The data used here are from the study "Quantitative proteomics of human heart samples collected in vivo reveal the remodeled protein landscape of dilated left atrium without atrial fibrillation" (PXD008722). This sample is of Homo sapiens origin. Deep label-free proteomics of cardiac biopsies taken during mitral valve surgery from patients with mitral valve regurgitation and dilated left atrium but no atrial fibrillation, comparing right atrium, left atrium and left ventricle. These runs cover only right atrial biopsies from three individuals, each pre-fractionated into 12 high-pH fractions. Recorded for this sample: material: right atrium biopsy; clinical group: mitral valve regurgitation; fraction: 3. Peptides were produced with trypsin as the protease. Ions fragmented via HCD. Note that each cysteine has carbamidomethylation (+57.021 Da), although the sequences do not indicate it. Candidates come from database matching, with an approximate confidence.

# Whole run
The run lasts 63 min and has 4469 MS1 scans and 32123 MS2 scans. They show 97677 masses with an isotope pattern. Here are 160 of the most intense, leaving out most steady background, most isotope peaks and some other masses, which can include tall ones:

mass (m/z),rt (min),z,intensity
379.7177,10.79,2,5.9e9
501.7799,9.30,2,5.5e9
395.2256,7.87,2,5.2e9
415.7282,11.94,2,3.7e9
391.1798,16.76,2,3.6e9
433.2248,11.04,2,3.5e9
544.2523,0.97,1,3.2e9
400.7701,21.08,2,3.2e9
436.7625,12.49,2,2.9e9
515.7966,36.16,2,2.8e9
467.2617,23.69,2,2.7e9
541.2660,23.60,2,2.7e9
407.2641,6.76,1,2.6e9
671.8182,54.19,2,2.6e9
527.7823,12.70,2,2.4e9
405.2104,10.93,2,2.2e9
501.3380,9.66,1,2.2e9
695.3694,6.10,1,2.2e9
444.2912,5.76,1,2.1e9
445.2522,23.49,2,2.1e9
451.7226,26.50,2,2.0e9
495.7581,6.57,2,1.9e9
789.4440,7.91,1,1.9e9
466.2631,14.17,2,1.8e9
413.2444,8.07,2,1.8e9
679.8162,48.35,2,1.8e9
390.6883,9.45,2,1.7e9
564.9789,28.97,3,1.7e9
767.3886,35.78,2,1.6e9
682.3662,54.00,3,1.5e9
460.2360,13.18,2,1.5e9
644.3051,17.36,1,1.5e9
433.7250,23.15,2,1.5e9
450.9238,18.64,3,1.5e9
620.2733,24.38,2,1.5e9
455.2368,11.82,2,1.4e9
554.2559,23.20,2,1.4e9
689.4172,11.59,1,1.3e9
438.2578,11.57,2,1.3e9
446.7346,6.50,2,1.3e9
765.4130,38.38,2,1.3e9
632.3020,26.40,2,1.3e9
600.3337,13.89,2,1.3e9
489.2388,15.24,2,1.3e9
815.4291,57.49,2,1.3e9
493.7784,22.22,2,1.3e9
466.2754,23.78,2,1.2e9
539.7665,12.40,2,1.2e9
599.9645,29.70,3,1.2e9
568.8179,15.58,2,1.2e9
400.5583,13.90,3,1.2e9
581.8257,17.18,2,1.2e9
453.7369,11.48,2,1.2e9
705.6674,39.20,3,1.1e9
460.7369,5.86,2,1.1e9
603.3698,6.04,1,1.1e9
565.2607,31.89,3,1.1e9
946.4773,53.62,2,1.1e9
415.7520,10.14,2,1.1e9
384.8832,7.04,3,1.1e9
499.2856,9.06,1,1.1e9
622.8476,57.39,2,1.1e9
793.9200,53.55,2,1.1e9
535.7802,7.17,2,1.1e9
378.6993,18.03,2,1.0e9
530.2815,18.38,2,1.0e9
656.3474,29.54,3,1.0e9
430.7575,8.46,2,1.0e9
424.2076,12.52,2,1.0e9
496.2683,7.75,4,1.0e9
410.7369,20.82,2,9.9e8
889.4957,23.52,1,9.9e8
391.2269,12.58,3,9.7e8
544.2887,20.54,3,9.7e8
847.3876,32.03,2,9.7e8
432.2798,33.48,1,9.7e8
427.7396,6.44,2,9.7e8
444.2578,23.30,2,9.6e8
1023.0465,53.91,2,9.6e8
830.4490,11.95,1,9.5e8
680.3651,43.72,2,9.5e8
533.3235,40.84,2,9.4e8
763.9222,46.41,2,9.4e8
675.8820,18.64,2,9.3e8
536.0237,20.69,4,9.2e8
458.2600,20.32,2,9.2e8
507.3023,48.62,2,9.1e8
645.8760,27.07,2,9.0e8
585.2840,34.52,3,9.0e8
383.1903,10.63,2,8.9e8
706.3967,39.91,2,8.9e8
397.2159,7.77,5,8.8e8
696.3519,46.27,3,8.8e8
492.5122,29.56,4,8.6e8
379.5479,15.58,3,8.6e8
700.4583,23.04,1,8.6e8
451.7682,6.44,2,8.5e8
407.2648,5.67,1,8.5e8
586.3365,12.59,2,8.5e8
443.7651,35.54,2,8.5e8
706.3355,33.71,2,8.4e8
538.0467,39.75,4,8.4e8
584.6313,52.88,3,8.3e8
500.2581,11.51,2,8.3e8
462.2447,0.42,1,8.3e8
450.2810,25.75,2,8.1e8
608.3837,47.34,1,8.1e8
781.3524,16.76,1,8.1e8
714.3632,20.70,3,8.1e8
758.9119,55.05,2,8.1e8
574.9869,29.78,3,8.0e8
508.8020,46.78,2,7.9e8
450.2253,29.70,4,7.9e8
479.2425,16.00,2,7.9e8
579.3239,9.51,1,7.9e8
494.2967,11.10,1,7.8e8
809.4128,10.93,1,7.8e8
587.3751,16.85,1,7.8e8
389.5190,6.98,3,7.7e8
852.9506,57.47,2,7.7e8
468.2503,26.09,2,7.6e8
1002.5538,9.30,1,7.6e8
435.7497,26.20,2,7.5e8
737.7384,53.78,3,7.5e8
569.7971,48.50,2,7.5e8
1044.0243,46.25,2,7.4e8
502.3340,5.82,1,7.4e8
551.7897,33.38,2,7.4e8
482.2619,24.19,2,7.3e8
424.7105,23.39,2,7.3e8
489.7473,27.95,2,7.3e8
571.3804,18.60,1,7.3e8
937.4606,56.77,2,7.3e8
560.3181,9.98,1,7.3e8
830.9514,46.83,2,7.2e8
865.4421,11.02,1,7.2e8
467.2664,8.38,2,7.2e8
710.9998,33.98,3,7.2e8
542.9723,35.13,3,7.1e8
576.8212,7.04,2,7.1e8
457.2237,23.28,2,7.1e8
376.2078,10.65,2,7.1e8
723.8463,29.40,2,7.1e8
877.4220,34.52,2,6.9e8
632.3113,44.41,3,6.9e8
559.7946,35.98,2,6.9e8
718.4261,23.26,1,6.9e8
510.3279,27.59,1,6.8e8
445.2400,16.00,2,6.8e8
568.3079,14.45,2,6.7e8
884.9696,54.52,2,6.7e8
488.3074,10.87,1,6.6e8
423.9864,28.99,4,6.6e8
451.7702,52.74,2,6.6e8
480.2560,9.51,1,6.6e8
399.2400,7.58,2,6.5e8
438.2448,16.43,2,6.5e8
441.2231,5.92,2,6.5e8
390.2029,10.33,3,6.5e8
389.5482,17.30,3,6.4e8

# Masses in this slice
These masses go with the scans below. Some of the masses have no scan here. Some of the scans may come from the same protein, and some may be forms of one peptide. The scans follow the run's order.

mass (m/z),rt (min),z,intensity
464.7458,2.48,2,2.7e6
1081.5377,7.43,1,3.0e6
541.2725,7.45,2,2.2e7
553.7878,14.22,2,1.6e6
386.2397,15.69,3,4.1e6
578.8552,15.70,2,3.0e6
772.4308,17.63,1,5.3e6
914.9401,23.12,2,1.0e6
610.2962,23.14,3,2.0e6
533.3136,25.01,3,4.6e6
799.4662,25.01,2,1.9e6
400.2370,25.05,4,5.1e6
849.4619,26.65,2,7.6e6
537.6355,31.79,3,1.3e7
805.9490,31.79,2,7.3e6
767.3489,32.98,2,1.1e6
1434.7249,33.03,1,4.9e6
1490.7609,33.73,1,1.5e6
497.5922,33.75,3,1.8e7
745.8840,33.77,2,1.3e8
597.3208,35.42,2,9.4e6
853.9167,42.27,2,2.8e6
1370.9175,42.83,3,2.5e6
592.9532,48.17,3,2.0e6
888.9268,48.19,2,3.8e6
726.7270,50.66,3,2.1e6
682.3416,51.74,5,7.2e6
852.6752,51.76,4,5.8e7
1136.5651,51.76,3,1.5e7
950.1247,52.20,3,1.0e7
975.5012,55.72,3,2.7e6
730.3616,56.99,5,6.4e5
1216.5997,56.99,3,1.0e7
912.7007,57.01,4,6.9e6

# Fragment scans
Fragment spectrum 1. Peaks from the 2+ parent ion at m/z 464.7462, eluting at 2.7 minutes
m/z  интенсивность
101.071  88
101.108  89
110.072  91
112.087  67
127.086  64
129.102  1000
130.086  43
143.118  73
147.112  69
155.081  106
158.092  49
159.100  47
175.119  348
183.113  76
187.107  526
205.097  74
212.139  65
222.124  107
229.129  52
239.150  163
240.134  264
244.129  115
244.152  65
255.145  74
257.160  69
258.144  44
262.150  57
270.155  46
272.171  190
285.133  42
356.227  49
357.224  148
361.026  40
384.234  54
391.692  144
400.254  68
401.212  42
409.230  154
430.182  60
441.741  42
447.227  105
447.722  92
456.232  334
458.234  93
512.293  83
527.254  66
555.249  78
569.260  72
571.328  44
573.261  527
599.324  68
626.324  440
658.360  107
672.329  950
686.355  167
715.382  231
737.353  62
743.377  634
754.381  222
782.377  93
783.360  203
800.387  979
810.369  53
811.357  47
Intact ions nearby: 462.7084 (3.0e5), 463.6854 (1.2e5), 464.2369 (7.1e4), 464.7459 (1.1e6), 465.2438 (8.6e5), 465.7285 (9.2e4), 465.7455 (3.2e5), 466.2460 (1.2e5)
Matched peaks:
ion	m/z
y7	800.387
y1	175.119
precursor-NH3²⁺	456.232
b7	754.381
y7-NH3	783.360
y7-H2O²⁺	391.692
b2	244.129
y4	458.234
y7-H2O	782.377
a1	101.108
immonium R-NH3	112.087
b7-NH3	737.353
y1-NH3	158.092
y5	571.328
Suggested sequence: KDNIPEGR
Posterior probability: 80%
Runners-up: anything else [20%]
Source protein: Complement C3 (C3, Q2UVX4, Bos taurus), a common contaminant, if the peptide is right
Apparently also in the isolation window: RVQQSSGPA [z=2] - y2 187.107, b3 384.234, b4 512.293, b5 599.324, b6 686.355, b7 743.377

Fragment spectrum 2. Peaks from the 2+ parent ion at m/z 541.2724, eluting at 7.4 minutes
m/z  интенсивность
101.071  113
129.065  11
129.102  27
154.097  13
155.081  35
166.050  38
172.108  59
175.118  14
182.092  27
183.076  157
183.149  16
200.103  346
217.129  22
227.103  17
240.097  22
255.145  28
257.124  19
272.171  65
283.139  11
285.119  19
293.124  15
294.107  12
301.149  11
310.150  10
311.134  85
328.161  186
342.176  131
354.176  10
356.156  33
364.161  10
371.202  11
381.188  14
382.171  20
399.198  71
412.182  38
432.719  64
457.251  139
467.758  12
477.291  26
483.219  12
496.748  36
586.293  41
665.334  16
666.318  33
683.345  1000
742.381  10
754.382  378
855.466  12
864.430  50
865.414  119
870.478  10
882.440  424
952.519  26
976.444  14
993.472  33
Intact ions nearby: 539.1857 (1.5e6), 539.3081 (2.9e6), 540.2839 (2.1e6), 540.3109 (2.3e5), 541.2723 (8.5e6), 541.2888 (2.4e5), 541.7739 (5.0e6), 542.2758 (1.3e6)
Matched peaks:
ion	m/z
y6	683.345
y8	882.440
y7	754.382
b2	200.103
b3	328.161
b2-NH3	183.076
y4	457.251
y6²⁺	342.176
y8-NH3	865.414
immonium Q	101.071
b3-NH3	311.134
b4	399.198
y2	272.171
y8-H2O²⁺	432.719
a2	172.108
y8-H2O	864.430
y5	586.293
int PEGQ	412.182
y9-H2O²⁺	496.748
y6-NH3	666.318
y9-NH3	993.472
y2-NH3	255.145
b2-H2O	182.092
b4-NH3	382.171
int QQ	257.124
int PE	227.103
y6-H2O	665.334
y1	175.118
b4-H2O	381.188
a4	371.202
int GQP	283.139
b3-H2O	310.150
Suggested sequence: AQQAPEGQPR
Posterior probability: 99%
Source protein: Perilipin-4 (PLIN4, Q96Q06)

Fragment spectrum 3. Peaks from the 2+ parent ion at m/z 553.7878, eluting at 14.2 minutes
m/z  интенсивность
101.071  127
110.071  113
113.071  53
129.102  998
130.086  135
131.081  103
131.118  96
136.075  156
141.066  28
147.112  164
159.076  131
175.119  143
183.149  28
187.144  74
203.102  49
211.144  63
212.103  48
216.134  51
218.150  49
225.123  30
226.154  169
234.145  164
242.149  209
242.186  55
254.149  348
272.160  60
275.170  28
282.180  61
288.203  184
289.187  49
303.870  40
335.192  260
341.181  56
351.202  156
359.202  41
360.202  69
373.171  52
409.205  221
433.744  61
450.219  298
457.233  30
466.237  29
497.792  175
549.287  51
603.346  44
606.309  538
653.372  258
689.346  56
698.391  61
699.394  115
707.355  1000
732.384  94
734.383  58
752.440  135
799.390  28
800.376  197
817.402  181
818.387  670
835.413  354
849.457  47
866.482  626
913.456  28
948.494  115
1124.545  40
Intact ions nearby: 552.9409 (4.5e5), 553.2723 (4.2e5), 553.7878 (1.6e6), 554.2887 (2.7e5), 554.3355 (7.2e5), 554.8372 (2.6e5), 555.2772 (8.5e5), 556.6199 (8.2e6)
Matched peaks:
ion	m/z
y7	707.355
y1-H2O	129.102
y8-NH3	818.387
y6	606.309
y8	835.413
b3-H2O	254.149
y4	450.219
y3	335.192
y8-H2O²⁺	409.205
int IQ	242.149
y8-H2O	817.402
y1	147.112
y2	234.145
y1-NH3	130.086
b2	159.076
immonium Q	101.071
y9	948.494
a2	131.081
b3	272.160
y7-H2O	689.346
int TGVD	373.171
y2-H2O	216.134
y5	549.287
y9-NH3²⁺	466.237
b2-H2O	141.066
Suggested sequence: GTIQTGVDTSK
Posterior probability: 99%
Source protein: Perilipin-4 (PLIN4, Q96Q06)

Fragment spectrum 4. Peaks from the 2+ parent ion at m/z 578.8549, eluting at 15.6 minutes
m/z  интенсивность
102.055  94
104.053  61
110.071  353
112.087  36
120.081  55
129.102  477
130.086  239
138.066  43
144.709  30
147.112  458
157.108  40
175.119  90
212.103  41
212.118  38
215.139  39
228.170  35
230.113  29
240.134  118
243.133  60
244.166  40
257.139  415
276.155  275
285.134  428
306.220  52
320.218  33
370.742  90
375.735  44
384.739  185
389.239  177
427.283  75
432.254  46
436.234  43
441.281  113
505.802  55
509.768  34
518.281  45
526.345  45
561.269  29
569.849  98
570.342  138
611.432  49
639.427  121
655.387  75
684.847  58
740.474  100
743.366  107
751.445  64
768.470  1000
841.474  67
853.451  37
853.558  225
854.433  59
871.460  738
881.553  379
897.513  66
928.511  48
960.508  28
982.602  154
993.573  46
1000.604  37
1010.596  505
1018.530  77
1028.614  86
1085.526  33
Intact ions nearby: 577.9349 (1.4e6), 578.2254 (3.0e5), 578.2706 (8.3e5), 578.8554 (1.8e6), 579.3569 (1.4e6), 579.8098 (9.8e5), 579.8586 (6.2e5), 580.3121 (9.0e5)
Matched peaks:
ion	m/z
b7	768.470
b9	1010.596
y1-H2O	129.102
y1	147.112
b8	881.553
y2	276.155
y1-NH3	130.086
a8	853.558
b7²⁺	384.739
y3	389.239
a9	982.602
precursor-NH3²⁺	570.342
b6	639.427
b8²⁺	441.281
a7	740.474
precursor-H2O²⁺	569.849
immonium E	102.055
b7-NH3	751.445
int LE	243.133
b9²⁺	505.802
a6	611.432
b9-NH3	993.573
y4	518.281
b5	526.345
b7-H2O²⁺	375.735
int LE-CO	215.139
y9	1000.604
immonium R-NH3	112.087
int KV	228.170
b6²⁺	320.218
Suggested sequence: RKVAALEIEK
Posterior probability: 99%
Source protein: Protein VAC14 homolog (VAC14, Q08AM6)

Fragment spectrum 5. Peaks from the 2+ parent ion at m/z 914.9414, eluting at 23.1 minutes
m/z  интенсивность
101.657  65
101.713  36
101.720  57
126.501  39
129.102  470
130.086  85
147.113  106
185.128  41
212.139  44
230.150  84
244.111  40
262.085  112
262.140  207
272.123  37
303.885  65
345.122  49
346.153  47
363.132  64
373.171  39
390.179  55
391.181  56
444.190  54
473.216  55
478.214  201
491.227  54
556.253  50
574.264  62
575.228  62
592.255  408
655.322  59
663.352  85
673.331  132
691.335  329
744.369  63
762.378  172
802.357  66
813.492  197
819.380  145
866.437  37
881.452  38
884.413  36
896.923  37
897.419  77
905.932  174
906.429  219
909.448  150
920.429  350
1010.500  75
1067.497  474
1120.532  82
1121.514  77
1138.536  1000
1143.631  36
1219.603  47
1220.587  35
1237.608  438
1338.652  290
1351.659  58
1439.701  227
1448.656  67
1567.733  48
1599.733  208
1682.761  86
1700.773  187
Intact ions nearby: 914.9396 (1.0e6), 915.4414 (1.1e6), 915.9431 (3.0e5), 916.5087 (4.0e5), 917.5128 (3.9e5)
Matched peaks:
ion	m/z
y9	1067.497
y1-H2O	129.102
b11	1237.608
y5	592.255
y8	920.429
b6	691.335
y12	1338.652
y13	1439.701
precursor-NH3²⁺	906.429
y14	1599.733
y2	262.140
y4	478.214
y15	1700.773
precursor-H2O²⁺	905.932
b7	762.378
b8	909.448
y7	819.380
b6-H2O	673.331
int TC	262.085
y1	147.113
b15	1682.761
a6	663.352
y1-NH3	130.086
b2	230.150
b10-H2O	1120.532
b10-NH3	1121.514
b9	1010.500
y7-NH3	802.357
int TCT	363.132
b7-H2O	744.369
b5-H2O	574.264
y5-NH3	575.228
b12	1351.659
y3	391.181
b4-H2O	473.216
b3	390.179
b4	491.227
int TCT-H2O	345.122
b14	1567.733
b11-H2O	1219.603
b2-H2O	212.139
y3-H2O	373.171
a8	881.452
b11-NH3	1220.587
Suggested sequence: KTCTTVAFTQVNSEDK
Posterior probability: 99%
Source protein: Large ribosomal subunit protein eL8 (RPL7A, P62424)

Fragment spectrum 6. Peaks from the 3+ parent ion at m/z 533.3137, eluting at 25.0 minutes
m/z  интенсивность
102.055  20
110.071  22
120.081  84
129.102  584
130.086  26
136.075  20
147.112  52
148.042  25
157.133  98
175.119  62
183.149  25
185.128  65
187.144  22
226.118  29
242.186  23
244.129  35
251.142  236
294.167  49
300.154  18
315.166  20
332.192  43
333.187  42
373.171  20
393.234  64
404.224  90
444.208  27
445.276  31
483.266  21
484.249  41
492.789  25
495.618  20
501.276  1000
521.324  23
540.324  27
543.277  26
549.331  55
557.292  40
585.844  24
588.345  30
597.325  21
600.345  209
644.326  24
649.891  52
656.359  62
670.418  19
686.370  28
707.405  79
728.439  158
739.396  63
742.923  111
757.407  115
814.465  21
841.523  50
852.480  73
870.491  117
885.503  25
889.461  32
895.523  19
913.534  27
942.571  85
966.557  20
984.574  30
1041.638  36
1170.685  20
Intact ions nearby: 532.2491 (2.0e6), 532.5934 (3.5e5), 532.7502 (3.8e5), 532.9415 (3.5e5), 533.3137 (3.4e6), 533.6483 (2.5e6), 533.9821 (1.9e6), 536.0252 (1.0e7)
Matched peaks:
ion	m/z
y5	501.276
y5²⁺	251.142
y6	600.345
y7	728.439
b8	870.491
b7	757.407
y14²⁺	742.923
a2	157.133
y4	404.224
y9	942.571
y13²⁺	707.405
b8-H2O	852.480
b2	185.128
b7-H2O	739.396
y1	175.119
b6	656.359
b10²⁺	549.331
y12²⁺	649.891
y8	841.523
y3	333.187
y5-NH3	484.249
b5	557.292
y10	1041.638
int DK	244.129
int PAG	226.118
b10-H2O²⁺	540.324
int ADKE	444.208
y11²⁺	585.844
y10²⁺	521.324
int IK	242.186
y5-H2O	483.266
y14³⁺	495.618
immonium E	102.055
int ADK	315.166
int DKE	373.171
y11	1170.685
b3	300.154
Suggested sequence: IADKEVTIKVPAGTR
Posterior probability: 99%
Source protein: von Willebrand factor A domain-containing protein 8 (VWA8, A3KMH1)

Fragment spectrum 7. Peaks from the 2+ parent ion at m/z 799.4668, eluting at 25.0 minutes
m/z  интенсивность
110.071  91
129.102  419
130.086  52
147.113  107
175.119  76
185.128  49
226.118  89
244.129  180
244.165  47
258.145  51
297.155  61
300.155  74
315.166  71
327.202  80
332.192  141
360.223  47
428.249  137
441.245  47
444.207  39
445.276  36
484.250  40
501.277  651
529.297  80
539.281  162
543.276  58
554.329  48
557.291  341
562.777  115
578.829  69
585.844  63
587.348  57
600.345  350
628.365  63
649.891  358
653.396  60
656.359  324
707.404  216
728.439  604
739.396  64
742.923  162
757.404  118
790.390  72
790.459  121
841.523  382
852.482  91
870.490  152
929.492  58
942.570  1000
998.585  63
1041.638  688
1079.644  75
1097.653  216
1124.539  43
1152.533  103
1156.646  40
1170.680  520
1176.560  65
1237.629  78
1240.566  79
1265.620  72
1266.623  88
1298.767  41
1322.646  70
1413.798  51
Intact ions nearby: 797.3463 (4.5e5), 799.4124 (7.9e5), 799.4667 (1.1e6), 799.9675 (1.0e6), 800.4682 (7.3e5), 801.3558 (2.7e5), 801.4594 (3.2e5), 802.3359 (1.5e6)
Same neutral mass as scan 6, at another charge and at about the same time. Recurring here: scan 6's y8, y9, y10, y11, y11²⁺, y12²⁺, y13²⁺ and y14²⁺.
Matched peaks:
ion	m/z
y9	942.570
y10	1041.638
y5	501.277
y7	728.439
y11	1170.680
y8	841.523
y12²⁺	649.891
y6	600.345
b5	557.291
b6	656.359
b10	1097.653
y13²⁺	707.404
int DK	244.129
y14²⁺	742.923
b5-H2O	539.281
b8	870.490
b4	428.249
precursor-H2O²⁺	790.459
b7	757.404
b8-H2O	852.482
int PAG	226.118
a5	529.297
y1	175.119
b10-H2O	1079.644
b3	300.155
int ADK	315.166
b7-H2O	739.396
a6	628.365
y11²⁺	585.844
b9	998.585
int KE	258.145
y13	1413.798
b2	185.128
y12	1298.767
y5-NH3	484.250
int ADKE	444.207
Suggested sequence: IADKEVTIKVPAGTR
Posterior probability: 99%
Source protein: von Willebrand factor A domain-containing protein 8 (VWA8, A3KMH1)

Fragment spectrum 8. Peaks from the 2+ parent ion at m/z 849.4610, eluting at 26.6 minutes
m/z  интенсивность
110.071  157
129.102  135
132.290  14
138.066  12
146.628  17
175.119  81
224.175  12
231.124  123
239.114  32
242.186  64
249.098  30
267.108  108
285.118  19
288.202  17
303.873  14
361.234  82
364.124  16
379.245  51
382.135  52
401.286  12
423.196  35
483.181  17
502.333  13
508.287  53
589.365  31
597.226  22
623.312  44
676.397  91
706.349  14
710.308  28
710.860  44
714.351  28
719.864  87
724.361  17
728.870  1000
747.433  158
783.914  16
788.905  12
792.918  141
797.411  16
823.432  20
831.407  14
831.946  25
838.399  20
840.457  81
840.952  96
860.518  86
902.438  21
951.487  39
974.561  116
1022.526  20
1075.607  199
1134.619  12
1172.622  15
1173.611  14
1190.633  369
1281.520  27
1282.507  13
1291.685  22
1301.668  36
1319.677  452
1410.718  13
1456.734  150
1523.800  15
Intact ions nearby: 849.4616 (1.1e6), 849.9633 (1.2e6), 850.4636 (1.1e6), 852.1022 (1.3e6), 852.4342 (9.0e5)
Matched peaks:
ion	m/z
y13²⁺	728.870
y12	1319.677
y11	1190.633
y10	1075.607
y7	747.433
immonium H	110.071
y13	1456.734
y14²⁺	792.918
y9	974.561
int HE	267.108
precursor-NH3²⁺	840.952
y6	676.397
y13-H2O²⁺	719.864
y8	860.518
b3-H2O	361.234
y1	175.119
precursor-H2O²⁺	840.457
b2	242.186
b4	508.287
int HED	382.135
b3	379.245
b5	623.312
b8	951.487
y12-H2O	1301.668
int HE-CO	239.114
y5	589.365
int HE-H2O	249.098
b9	1022.526
b7	838.399
y2	288.202
b6	724.361
int HEDT	483.181
int HED-H2O	364.124
y14-H2O²⁺	783.914
y11-H2O	1172.622
b14	1523.800
b6-H2O	706.349
y11-NH3	1173.611
b13	1410.718
y4	502.333
b2-H2O	224.175
y3	401.286
Suggested sequence: LKHEDTNLASSTLLR
Posterior probability: 50%
Runners-up: LKHEDTNLASSTIIR [50%]
These differ only by I and L, which have the same mass.
Source protein: Arrestin-C (ARR3, P36575) (or a close relative)

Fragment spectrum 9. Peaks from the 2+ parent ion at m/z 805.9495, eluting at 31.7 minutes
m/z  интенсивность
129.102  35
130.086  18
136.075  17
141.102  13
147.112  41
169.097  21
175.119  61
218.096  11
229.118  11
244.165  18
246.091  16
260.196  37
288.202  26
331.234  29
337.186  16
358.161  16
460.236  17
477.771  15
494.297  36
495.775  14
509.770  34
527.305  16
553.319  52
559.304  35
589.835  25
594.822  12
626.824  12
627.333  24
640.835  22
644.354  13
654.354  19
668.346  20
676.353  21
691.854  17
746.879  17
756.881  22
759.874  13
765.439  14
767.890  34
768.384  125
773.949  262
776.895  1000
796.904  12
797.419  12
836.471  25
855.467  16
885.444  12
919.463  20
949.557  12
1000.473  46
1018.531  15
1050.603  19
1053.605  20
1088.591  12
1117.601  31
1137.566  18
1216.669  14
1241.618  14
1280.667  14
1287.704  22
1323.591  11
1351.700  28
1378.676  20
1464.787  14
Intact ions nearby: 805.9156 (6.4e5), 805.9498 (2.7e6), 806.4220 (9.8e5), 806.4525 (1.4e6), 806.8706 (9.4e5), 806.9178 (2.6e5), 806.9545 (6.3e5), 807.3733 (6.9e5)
Matched peaks:
ion	m/z
precursor-CH4SO²⁺	773.949
y1	147.112
y2	260.196
y4	494.297
b10²⁺	559.304
y1-H2O	129.102
b9²⁺	509.770
b10	1117.601
y3	331.234
b12	1351.700
b12-CH4SO	1287.704
b11²⁺	640.835
b12²⁺	676.353
b10-CH4SO	1053.605
b8	919.463
y1-NH3	130.086
b8²⁺	460.236
immonium Y	136.075
b8-CH4SO	855.467
b9	1018.531
b13	1464.787
b11	1280.667
b11-CH4SO	1216.669
Suggested sequence: RKTVTAM[+15.9949]DVVYALK
Posterior probability: 90%
Source protein: Histone H4 (H4C1, P62805)

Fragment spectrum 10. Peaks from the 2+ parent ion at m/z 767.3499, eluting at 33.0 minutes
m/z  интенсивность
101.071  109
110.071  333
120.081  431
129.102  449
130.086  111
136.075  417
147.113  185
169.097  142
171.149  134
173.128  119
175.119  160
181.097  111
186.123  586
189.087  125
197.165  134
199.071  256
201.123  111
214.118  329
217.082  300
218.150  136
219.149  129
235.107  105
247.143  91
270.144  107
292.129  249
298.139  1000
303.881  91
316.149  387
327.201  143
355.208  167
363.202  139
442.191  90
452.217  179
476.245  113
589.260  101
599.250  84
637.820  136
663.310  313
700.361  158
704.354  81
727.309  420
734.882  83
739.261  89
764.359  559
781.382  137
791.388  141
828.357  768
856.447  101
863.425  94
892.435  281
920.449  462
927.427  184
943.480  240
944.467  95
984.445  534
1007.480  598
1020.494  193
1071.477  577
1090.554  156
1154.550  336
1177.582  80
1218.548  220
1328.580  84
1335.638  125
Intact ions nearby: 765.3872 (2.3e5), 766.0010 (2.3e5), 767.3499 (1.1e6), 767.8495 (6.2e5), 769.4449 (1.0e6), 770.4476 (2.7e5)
Matched peaks:
ion	m/z
b3-H2O	298.139
y8	828.357
y11-CH4SO	1007.480
y11	1071.477
y8-CH4SO	764.359
y10	984.445
y10-CH4SO	920.449
y1-H2O	129.102
immonium F	120.081
y7	727.309
b3	316.149
y12-CH4SO	1154.550
y7-CH4SO	663.310
b2	217.082
b2-H2O	199.071
int FSG	292.129
y12	1218.548
y1	147.113
y9	927.427
y4	452.217
y2	218.150
int VF-CO	219.149
a2	189.087
y1-NH3	130.086
y2-NH3	201.123
int FS	235.107
b6-H2O	589.260
y9-CH4SO	863.425
int VF	247.143
y5	599.250
Suggested sequence: DTVFSGVTGAM[+15.9949]SM[+15.9949]AK
Posterior probability: 99%
Source protein: Perilipin-4 (PLIN4, Q96Q06)

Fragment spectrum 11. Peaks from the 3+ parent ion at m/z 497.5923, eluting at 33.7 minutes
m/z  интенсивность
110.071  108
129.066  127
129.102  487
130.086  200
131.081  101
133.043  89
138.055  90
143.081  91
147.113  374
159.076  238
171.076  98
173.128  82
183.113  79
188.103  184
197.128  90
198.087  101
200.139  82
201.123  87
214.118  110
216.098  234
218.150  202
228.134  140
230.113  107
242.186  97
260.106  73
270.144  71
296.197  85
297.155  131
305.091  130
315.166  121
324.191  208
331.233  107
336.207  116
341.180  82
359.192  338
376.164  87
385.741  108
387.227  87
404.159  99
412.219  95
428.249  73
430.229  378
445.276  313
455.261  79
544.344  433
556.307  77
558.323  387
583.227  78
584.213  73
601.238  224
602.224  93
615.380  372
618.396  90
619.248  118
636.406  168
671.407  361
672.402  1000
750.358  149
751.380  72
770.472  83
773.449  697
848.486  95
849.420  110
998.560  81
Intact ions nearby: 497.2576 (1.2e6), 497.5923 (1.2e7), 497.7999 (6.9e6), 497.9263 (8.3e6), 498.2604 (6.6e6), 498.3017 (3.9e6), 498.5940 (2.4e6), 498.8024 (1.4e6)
Matched peaks:
ion	m/z
y7	672.402
y8	773.449
y1-H2O	129.102
y5	544.344
y1	147.113
y6	615.380
y4	445.276
int TG	159.076
b2	216.098
b6-H2O	601.238
y2	218.150
y1-NH3	130.086
a2	188.103
int NL	228.134
b3-H2O	297.155
int CSG	305.091
int GA	129.066
b3	315.166
b6	619.248
int VN	214.118
int TGA	230.113
y3	331.233
b2-H2O	198.087
int TG-CO	131.081
int VCSG	404.159
b6-NH3	602.224
immonium C(cam)	133.043
y2-NH3	201.123
y8²⁺	387.227
y2-H2O	200.139
y11-H2O	998.560
y4-NH3	428.249
int VC	260.106
Suggested sequence: NTVCSGVTGAVNLAK
Posterior probability: 99%
Source protein: Perilipin-4 (PLIN4, Q96Q06)

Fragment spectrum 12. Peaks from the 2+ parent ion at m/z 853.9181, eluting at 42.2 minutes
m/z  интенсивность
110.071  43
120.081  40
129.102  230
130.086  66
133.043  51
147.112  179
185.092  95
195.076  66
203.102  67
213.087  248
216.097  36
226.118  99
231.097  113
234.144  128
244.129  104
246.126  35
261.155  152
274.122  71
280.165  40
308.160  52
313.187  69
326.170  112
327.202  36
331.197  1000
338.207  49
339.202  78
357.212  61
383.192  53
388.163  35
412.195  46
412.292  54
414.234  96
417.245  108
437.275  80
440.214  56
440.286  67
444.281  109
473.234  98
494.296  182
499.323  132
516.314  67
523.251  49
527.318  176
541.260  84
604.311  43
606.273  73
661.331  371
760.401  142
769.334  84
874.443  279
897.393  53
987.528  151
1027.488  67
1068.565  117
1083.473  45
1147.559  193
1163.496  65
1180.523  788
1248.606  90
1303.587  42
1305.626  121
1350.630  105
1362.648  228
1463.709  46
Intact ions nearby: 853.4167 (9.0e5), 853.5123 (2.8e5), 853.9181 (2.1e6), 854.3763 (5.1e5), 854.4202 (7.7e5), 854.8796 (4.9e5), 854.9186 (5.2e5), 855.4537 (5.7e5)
Matched peaks:
ion	m/z
y9	1180.523
y1-H2O	129.102
y1	147.112
b5	527.318
a5	499.323
y11	1350.630
b2	244.129
b2-H2O	226.118
b4	414.234
y6	769.334
b3-H2O	339.202
y5	606.273
y1-NH3	130.086
y9-NH3	1163.496
b3	357.212
int KLGI	412.292
y7	897.393
y12	1463.709
int PWQ	412.195
y8	1083.473
Suggested sequence: DKLGIPWQYSENEK
Posterior probability: 90%
Source protein: Guanine nucleotide-binding protein subunit alpha-12 (GNA12, Q03113)

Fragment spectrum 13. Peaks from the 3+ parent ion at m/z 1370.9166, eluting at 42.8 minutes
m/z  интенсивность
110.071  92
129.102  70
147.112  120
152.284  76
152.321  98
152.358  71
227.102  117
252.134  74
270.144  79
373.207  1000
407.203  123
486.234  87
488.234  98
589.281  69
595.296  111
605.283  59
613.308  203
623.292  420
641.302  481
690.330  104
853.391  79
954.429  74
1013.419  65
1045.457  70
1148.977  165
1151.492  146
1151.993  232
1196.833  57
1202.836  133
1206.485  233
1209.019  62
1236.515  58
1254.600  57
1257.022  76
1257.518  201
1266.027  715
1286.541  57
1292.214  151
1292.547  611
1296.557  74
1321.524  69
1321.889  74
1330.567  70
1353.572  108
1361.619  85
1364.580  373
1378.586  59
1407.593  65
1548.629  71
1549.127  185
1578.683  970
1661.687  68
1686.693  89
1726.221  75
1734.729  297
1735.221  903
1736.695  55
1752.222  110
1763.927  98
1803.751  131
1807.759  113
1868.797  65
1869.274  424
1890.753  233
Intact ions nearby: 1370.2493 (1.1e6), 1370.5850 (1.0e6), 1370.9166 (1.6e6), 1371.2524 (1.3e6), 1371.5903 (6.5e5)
Matched peaks:
ion	m/z
y3	373.207
y13	1578.683
y29²⁺ isotope	1735.221
b22²⁺	1266.027
y33³⁺ isotope	1292.547
b6	641.302
b6-H2O	623.292
precursor-NH3³⁺	1364.580
y29²⁺	1734.729
b20²⁺ isotope	1151.993
a6	613.308
b22-NH3²⁺	1257.518
y33³⁺	1292.214
b20²⁺	1151.492
int PATH	407.203
y1	147.112
int PE	227.102
y15	1807.759
b30-NH3²⁺	1752.222
y11	1353.572
y6	690.330
y4	488.234
immonium H	110.071
b5-H2O	486.234
y7	853.391
int PAT	270.144
b22-H2O²⁺	1257.022
y29-NH3²⁺	1726.221
int PAT-H2O	252.134
y10	1296.557
b9	954.429
y1-H2O	129.102
b18²⁺	1045.457
y5	589.281
y8	1013.419
b24²⁺	1378.586
Suggested sequence: FSPATHPSEGLEENYCRNPDNDPQGPWCYTTDPEK with an M+2 precursor
Posterior probability: 90%
Source protein: Plasminogen (PLG, P00747)

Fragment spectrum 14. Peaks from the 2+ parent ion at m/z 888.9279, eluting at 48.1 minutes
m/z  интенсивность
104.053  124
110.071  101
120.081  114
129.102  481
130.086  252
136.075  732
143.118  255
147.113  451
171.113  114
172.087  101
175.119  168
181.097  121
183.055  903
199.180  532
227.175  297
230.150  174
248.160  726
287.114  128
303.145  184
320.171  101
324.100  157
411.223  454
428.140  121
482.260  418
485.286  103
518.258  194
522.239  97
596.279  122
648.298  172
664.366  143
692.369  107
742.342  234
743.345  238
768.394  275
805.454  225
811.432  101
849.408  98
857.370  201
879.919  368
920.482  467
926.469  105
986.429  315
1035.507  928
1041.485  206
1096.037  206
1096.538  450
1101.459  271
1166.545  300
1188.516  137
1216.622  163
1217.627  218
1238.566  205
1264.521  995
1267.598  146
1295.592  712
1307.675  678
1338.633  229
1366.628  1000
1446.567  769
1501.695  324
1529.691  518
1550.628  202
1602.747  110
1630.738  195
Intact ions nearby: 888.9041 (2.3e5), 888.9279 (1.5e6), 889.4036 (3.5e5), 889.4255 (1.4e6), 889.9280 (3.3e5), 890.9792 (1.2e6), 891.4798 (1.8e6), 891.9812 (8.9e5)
Matched peaks:
ion	m/z
b12	1366.628
b9	1035.507
immonium Y	136.075
y2	248.160
b11	1295.592
b13	1529.691
y1-H2O	129.102
b8	920.482
y3	411.223
y1	147.113
y4	482.260
precursor-H2O²⁺	879.919
a13	1501.695
b10	1166.545
y1-NH3	130.086
y6	742.342
a12	1338.633
b7	805.454
y7	857.370
b14	1630.738
b9²⁺	518.258
b2-NH3	303.145
y2-H2O	230.150
b11²⁺	648.298
a11	1267.598
immonium M	104.053
a14	1602.747
b6	692.369
b2	320.171
Suggested sequence: YRISTAIDDMEAYTK
Posterior probability: 99%
Source protein: Deoxynucleoside triphosphate triphosphohydrolase SAMHD1 (SAMHD1, Q9Y3Z3)

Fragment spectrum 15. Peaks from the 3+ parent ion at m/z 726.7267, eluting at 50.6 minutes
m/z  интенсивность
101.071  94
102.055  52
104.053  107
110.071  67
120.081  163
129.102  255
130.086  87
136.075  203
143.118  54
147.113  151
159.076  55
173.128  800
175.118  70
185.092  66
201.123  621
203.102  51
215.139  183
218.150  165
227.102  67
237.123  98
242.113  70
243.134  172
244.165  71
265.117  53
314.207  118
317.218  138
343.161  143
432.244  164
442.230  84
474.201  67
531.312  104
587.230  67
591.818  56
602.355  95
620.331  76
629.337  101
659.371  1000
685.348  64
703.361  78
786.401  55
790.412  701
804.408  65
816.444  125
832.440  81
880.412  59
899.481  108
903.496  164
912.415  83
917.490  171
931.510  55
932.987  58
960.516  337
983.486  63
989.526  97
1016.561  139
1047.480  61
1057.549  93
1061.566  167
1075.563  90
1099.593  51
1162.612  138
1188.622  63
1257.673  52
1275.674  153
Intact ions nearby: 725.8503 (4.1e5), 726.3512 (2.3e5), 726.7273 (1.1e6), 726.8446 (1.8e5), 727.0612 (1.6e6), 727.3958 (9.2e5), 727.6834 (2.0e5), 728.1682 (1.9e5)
Matched peaks:
ion	m/z
y7	659.371
a2	173.128
y8	790.412
b2	201.123
y10	960.516
y1-H2O	129.102
int LT	215.139
b9	917.490
y11	1061.566
y2	218.150
y9	903.496
y4	432.244
b13	1275.674
y1	147.113
int GAVN[+0.9840]	343.161
b10	1016.561
y12	1162.612
y3	317.218
b8	816.444
b3	314.207
b9-H2O	899.481
immonium M	104.053
y5	531.312
b13-H2O²⁺	629.337
y20²⁺	989.526
y6	602.355
y1-NH3	130.086
int TT-H2O	185.092
y19²⁺	932.987
int TG	159.076
b13-H2O	1257.673
int TT	203.102
b11-H2O	1099.593
Suggested sequence: TVLTGTKDTVTTGLMGAVN[+0.9840]VAK
Posterior probability: 99%
Source protein: Perilipin-4 (PLIN4, Q96Q06)

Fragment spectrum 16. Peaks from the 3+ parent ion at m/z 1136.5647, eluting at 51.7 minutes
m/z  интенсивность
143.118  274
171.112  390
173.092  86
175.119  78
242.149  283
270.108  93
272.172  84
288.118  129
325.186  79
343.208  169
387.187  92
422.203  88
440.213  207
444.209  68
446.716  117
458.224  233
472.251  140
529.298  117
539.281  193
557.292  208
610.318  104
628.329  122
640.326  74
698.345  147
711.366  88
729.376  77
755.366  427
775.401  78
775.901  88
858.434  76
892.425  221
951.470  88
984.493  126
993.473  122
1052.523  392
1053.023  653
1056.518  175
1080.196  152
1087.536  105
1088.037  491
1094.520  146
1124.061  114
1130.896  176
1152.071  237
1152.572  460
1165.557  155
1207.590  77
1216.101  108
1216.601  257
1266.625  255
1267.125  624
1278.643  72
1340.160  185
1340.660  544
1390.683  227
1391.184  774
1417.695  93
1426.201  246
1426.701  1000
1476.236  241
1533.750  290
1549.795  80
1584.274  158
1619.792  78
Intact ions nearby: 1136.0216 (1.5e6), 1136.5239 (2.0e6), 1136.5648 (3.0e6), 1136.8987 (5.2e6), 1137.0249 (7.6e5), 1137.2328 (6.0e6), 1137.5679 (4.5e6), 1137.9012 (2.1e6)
Matched peaks:
ion	m/z
y20²⁺ isotope	1053.023
y25²⁺ isotope	1267.125
y26²⁺ isotope	1340.660
y21²⁺	1088.037
y23²⁺ isotope	1152.572
y7	755.366
y20²⁺	1052.523
b2	171.112
b3	242.149
a2	143.118
y24²⁺ isotope	1216.601
y25²⁺	1266.625
y28²⁺	1426.201
y23²⁺	1152.071
b5	458.224
y27²⁺	1390.683
y8	892.425
b6	557.292
b5-H2O	440.213
b6-H2O	539.281
y26²⁺	1340.160
precursor-NH3³⁺	1130.896
b22-H2O²⁺	1056.518
y3	343.208
y11	1165.557
y6	698.345
y10	1094.520
y4	472.251
int ATD	288.118
b7	628.329
y9	993.473
y8²⁺	446.716
a6	529.298
y24²⁺	1216.101
b11-H2O	1087.536
b7-H2O	610.318
int ATD-H2O	270.108
y28-NH3²⁺	1417.695
int ATDV	387.187
b8-H2O	711.366
y15²⁺ isotope	775.901
int AT	173.092
y2	272.172
y15	1549.795
b4-H2O	325.186
y1	175.119
y15²⁺	775.401
b8	729.376
y24-NH3²⁺	1207.590
b9-H2O	858.434
y12	1278.643
Suggested sequence: GLATDVATFTQGAAPGREDTGLLATTHGPEEAPR
Posterior probability: 99%
Source protein: Perilipin-4 (PLIN4, Q96Q06)

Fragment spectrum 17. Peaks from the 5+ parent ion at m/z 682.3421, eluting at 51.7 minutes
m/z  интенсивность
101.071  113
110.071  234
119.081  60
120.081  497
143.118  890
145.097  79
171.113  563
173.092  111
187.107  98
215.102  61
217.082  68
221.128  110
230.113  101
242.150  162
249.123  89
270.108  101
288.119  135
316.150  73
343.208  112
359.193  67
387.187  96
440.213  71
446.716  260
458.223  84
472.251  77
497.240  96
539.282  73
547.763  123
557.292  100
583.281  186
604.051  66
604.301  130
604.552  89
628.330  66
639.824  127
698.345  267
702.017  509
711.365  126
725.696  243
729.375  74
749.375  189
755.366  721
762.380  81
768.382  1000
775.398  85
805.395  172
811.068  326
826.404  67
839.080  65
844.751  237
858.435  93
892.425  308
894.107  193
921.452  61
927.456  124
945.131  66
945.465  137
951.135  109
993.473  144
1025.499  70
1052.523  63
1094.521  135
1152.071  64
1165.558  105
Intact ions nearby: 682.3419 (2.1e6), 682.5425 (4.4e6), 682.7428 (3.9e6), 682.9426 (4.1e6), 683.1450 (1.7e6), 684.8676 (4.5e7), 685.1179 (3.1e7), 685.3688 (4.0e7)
Same neutral mass as scan 16, in a different charge state and at about the same time. Shared peaks include that scan's y8, y8²⁺, y9, y10, y11, y15²⁺, y20²⁺ and y23²⁺.
Matched peaks:
ion	m/z
y23³⁺	768.382
a2	143.118
y7	755.366
b2	171.113
y20³⁺	702.017
immonium F	120.081
y24³⁺	811.068
y8	892.425
y6	698.345
y8²⁺	446.716
y21³⁺	725.696
y25³⁺	844.751
immonium H	110.071
y22³⁺	749.375
y11²⁺	583.281
b3	242.150
y9	993.473
y10	1094.521
int ATD	288.119
y12²⁺	639.824
b8-H2O	711.365
y27³⁺	927.456
y10²⁺	547.763
immonium Q	101.071
y3	343.208
int AT	173.092
int TF-CO	221.128
y28³⁺	951.135
y11	1165.558
int ATD-H2O	270.108
int TQ	230.113
b6	557.292
int DV-CO	187.107
y9²⁺	497.240
int ATDV	387.187
b9-H2O	858.435
int TF	249.123
y15²⁺	775.398
b5	458.223
int AT-CO	145.097
y4	472.251
b8	729.375
b6-H2O	539.282
int TDV	316.150
b5-H2O	440.213
int TD	217.082
b7	628.330
y23²⁺	1152.071
y20²⁺	1052.523
int DV	215.102
Suggested sequence: GLATDVATFTQGAAPGREDTGLLATTHGPEEAPR
Posterior probability: 99%
Source protein: Perilipin-4 (PLIN4, Q96Q06)

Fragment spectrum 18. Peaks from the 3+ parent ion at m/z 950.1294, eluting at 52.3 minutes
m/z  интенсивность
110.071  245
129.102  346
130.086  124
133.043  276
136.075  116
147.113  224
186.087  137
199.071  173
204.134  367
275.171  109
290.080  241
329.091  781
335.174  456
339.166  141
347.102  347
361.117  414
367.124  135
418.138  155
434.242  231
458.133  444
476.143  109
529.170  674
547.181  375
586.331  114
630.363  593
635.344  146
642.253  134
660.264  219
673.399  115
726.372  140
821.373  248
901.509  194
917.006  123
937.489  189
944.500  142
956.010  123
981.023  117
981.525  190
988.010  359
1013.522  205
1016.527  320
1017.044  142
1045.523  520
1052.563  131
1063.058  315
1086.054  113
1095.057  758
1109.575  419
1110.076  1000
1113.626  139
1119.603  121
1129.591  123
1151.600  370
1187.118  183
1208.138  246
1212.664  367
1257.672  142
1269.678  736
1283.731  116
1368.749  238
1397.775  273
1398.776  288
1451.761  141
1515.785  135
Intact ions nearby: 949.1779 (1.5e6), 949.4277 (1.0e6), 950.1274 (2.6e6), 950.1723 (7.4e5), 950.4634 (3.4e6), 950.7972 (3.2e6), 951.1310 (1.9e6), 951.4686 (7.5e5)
Matched peaks:
ion	m/z
b3-H2O	329.091
y20²⁺	1095.057
y11	1269.678
b5-H2O	529.170
y19²⁺	1045.523
b4-H2O	458.133
int CEA	361.117
b5	547.181
y21²⁺	1151.600
y10	1212.664
y18²⁺	988.010
b3	347.102
y1-H2O	129.102
y8	1016.527
y20-CH4SO²⁺	1063.058
immonium C(cam)	133.043
int CE	290.080
y12	1368.749
y1	147.113
b6	660.264
y19-CH4SO²⁺	1013.522
y7	901.509
y17²⁺	937.489
y22²⁺	1187.118
int GCEA	418.138
y11²⁺	635.344
y13	1515.785
b6-H2O	642.253
y1-NH3	130.086
y18-CH4SO²⁺	956.010
y21-CH4SO²⁺	1119.603
y5	673.399
y20-H2O²⁺	1086.054
b4	476.143
y2	275.171
Suggested sequence: EGCEAIVDTGTSLM[+15.9949]VGPVDEVRELQK
Posterior probability: 99%
Source protein: Cathepsin D (CTSD, P07339)

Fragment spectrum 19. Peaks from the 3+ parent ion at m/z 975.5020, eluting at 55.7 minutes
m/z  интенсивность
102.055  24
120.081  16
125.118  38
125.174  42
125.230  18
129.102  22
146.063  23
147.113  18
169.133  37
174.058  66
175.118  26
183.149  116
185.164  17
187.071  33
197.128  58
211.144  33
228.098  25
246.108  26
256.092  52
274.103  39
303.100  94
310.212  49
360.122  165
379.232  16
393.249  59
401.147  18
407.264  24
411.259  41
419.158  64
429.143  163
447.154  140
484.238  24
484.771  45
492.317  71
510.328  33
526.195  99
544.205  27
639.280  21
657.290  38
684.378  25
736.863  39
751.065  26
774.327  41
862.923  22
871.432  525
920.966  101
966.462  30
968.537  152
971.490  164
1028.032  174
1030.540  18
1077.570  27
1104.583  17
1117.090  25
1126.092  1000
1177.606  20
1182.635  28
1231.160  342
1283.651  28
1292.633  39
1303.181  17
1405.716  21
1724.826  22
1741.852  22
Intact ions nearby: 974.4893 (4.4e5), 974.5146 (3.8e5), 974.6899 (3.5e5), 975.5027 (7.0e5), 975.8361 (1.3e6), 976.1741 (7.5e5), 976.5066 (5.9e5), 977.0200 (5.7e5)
Matched peaks: no ion series assigned
Suggested sequence: no confident match

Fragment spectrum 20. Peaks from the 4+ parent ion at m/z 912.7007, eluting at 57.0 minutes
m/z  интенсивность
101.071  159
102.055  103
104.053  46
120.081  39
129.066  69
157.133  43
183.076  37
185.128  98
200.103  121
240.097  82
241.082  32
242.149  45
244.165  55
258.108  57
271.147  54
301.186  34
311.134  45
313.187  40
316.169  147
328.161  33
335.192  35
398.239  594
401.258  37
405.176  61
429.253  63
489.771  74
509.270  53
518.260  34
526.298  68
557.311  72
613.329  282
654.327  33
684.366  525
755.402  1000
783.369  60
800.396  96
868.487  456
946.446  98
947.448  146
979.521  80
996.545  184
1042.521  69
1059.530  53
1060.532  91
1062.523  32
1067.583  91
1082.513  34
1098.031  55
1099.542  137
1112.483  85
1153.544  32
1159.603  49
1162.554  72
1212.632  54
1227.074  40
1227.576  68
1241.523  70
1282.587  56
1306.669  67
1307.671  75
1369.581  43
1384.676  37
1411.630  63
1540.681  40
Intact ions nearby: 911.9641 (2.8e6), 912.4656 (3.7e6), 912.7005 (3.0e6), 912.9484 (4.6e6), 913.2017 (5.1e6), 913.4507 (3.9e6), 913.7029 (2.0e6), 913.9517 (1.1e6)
Matched peaks:
ion	m/z
y8	755.402
y4	398.239
y7	684.366
y9	868.487
y6	613.329
y10	996.545
immonium Q	101.071
b3	316.169
b10	1099.542
int QA	200.103
immonium E	102.055
b2	185.128
b7	800.396
y11	1067.583
int EQ-H2O	240.097
y10-NH3	979.521
y13-H2O isotope	1307.671
y10-H2O²⁺	489.771
b21²⁺	1162.554
b5	557.311
b9	1042.521
y5	526.298
b22²⁺ isotope	1227.576
y13-H2O	1306.669
b4	429.253
b7-NH3	783.369
int EQ	258.108
b23-NH3²⁺	1282.587
b20²⁺	1098.031
y2	244.165
b11	1212.632
y5-NH3	509.270
immonium M	104.053
int LQ	242.149
a2	157.133
b22²⁺	1227.074
int AQL	313.187
immonium F	120.081
b13	1384.676
a4	401.258
b10-NH3	1082.513
y3	301.186
int QAQ	328.161
b6-NH3	654.327
b19²⁺	1062.523
b21-H2O²⁺	1153.544
Suggested sequence: LAMLQNELEGLGDIFHPMNAEEQAQLAASQPGPK
Posterior probability: 99%
Source protein: Perilipin-4 (PLIN4, Q96Q06)

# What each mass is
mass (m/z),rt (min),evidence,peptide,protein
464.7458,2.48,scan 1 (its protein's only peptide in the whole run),KDNIPEGR (uncertain),"C3 of Bos taurus, a contaminant, if the peptide is right (rests on one peptide)"
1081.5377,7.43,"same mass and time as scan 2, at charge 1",AQQAPEGQPR,PLIN4
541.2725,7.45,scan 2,AQQAPEGQPR,PLIN4
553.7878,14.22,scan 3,GTIQTGVDTSK,PLIN4
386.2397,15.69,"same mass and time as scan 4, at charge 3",RKVAALEIEK,VAC14
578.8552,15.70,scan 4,RKVAALEIEK,VAC14
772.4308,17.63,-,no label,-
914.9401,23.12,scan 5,KTCTTVAFTQVNSEDK,RPL7A
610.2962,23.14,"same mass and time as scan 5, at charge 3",KTCTTVAFTQVNSEDK,RPL7A
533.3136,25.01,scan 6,IADKEVTIKVPAGTR,VWA8
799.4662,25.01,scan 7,IADKEVTIKVPAGTR,VWA8
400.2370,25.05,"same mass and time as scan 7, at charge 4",IADKEVTIKVPAGTR,VWA8
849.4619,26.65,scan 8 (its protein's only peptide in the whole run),LKHEDTNLASSTLLR (I or L uncertain),ARR3 (or a close relative) (rests on one peptide)
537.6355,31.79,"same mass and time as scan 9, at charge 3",RKTVTAM[+15.9949]DVVYALK,H4C1
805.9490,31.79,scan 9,RKTVTAM[+15.9949]DVVYALK,H4C1
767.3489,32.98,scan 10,DTVFSGVTGAM[+15.9949]SM[+15.9949]AK,PLIN4
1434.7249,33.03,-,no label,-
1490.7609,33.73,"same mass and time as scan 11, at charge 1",NTVCSGVTGAVNLAK,PLIN4
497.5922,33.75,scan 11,NTVCSGVTGAVNLAK,PLIN4
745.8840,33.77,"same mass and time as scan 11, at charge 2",NTVCSGVTGAVNLAK,PLIN4
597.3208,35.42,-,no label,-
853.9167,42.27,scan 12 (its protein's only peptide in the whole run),DKLGIPWQYSENEK,GNA12 (rests on one peptide)
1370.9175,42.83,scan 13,FSPATHPSEGLEENYCRNPDNDPQGPWCYTTDPEK with an M+2 precursor,PLG
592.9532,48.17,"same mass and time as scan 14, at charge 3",YRISTAIDDMEAYTK,SAMHD1
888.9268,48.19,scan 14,YRISTAIDDMEAYTK,SAMHD1
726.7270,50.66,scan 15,TVLTGTKDTVTTGLMGAVN[+0.9840]VAK,PLIN4
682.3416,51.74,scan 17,GLATDVATFTQGAAPGREDTGLLATTHGPEEAPR,PLIN4
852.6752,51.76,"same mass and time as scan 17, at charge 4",GLATDVATFTQGAAPGREDTGLLATTHGPEEAPR,PLIN4
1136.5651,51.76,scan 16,GLATDVATFTQGAAPGREDTGLLATTHGPEEAPR,PLIN4
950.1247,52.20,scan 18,EGCEAIVDTGTSLM[+15.9949]VGPVDEVRELQK,CTSD
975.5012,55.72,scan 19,no label,-
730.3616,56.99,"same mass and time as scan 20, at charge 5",LAMLQNELEGLGDIFHPMNAEEQAQLAASQPGPK,PLIN4
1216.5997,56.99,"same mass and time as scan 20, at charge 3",LAMLQNELEGLGDIFHPMNAEEQAQLAASQPGPK,PLIN4
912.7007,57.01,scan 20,LAMLQNELEGLGDIFHPMNAEEQAQLAASQPGPK,PLIN4

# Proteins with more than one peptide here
- Scans 2, 3, 10, 11, 15, 16, 17 and 20: 7 peptides of Perilipin-4 (PLIN4, Q96Q06). These scans cover residues 284-294, 368-382, 691-712, 995-1009, 1115-1182 and 1238-1247 of its 1371 residues.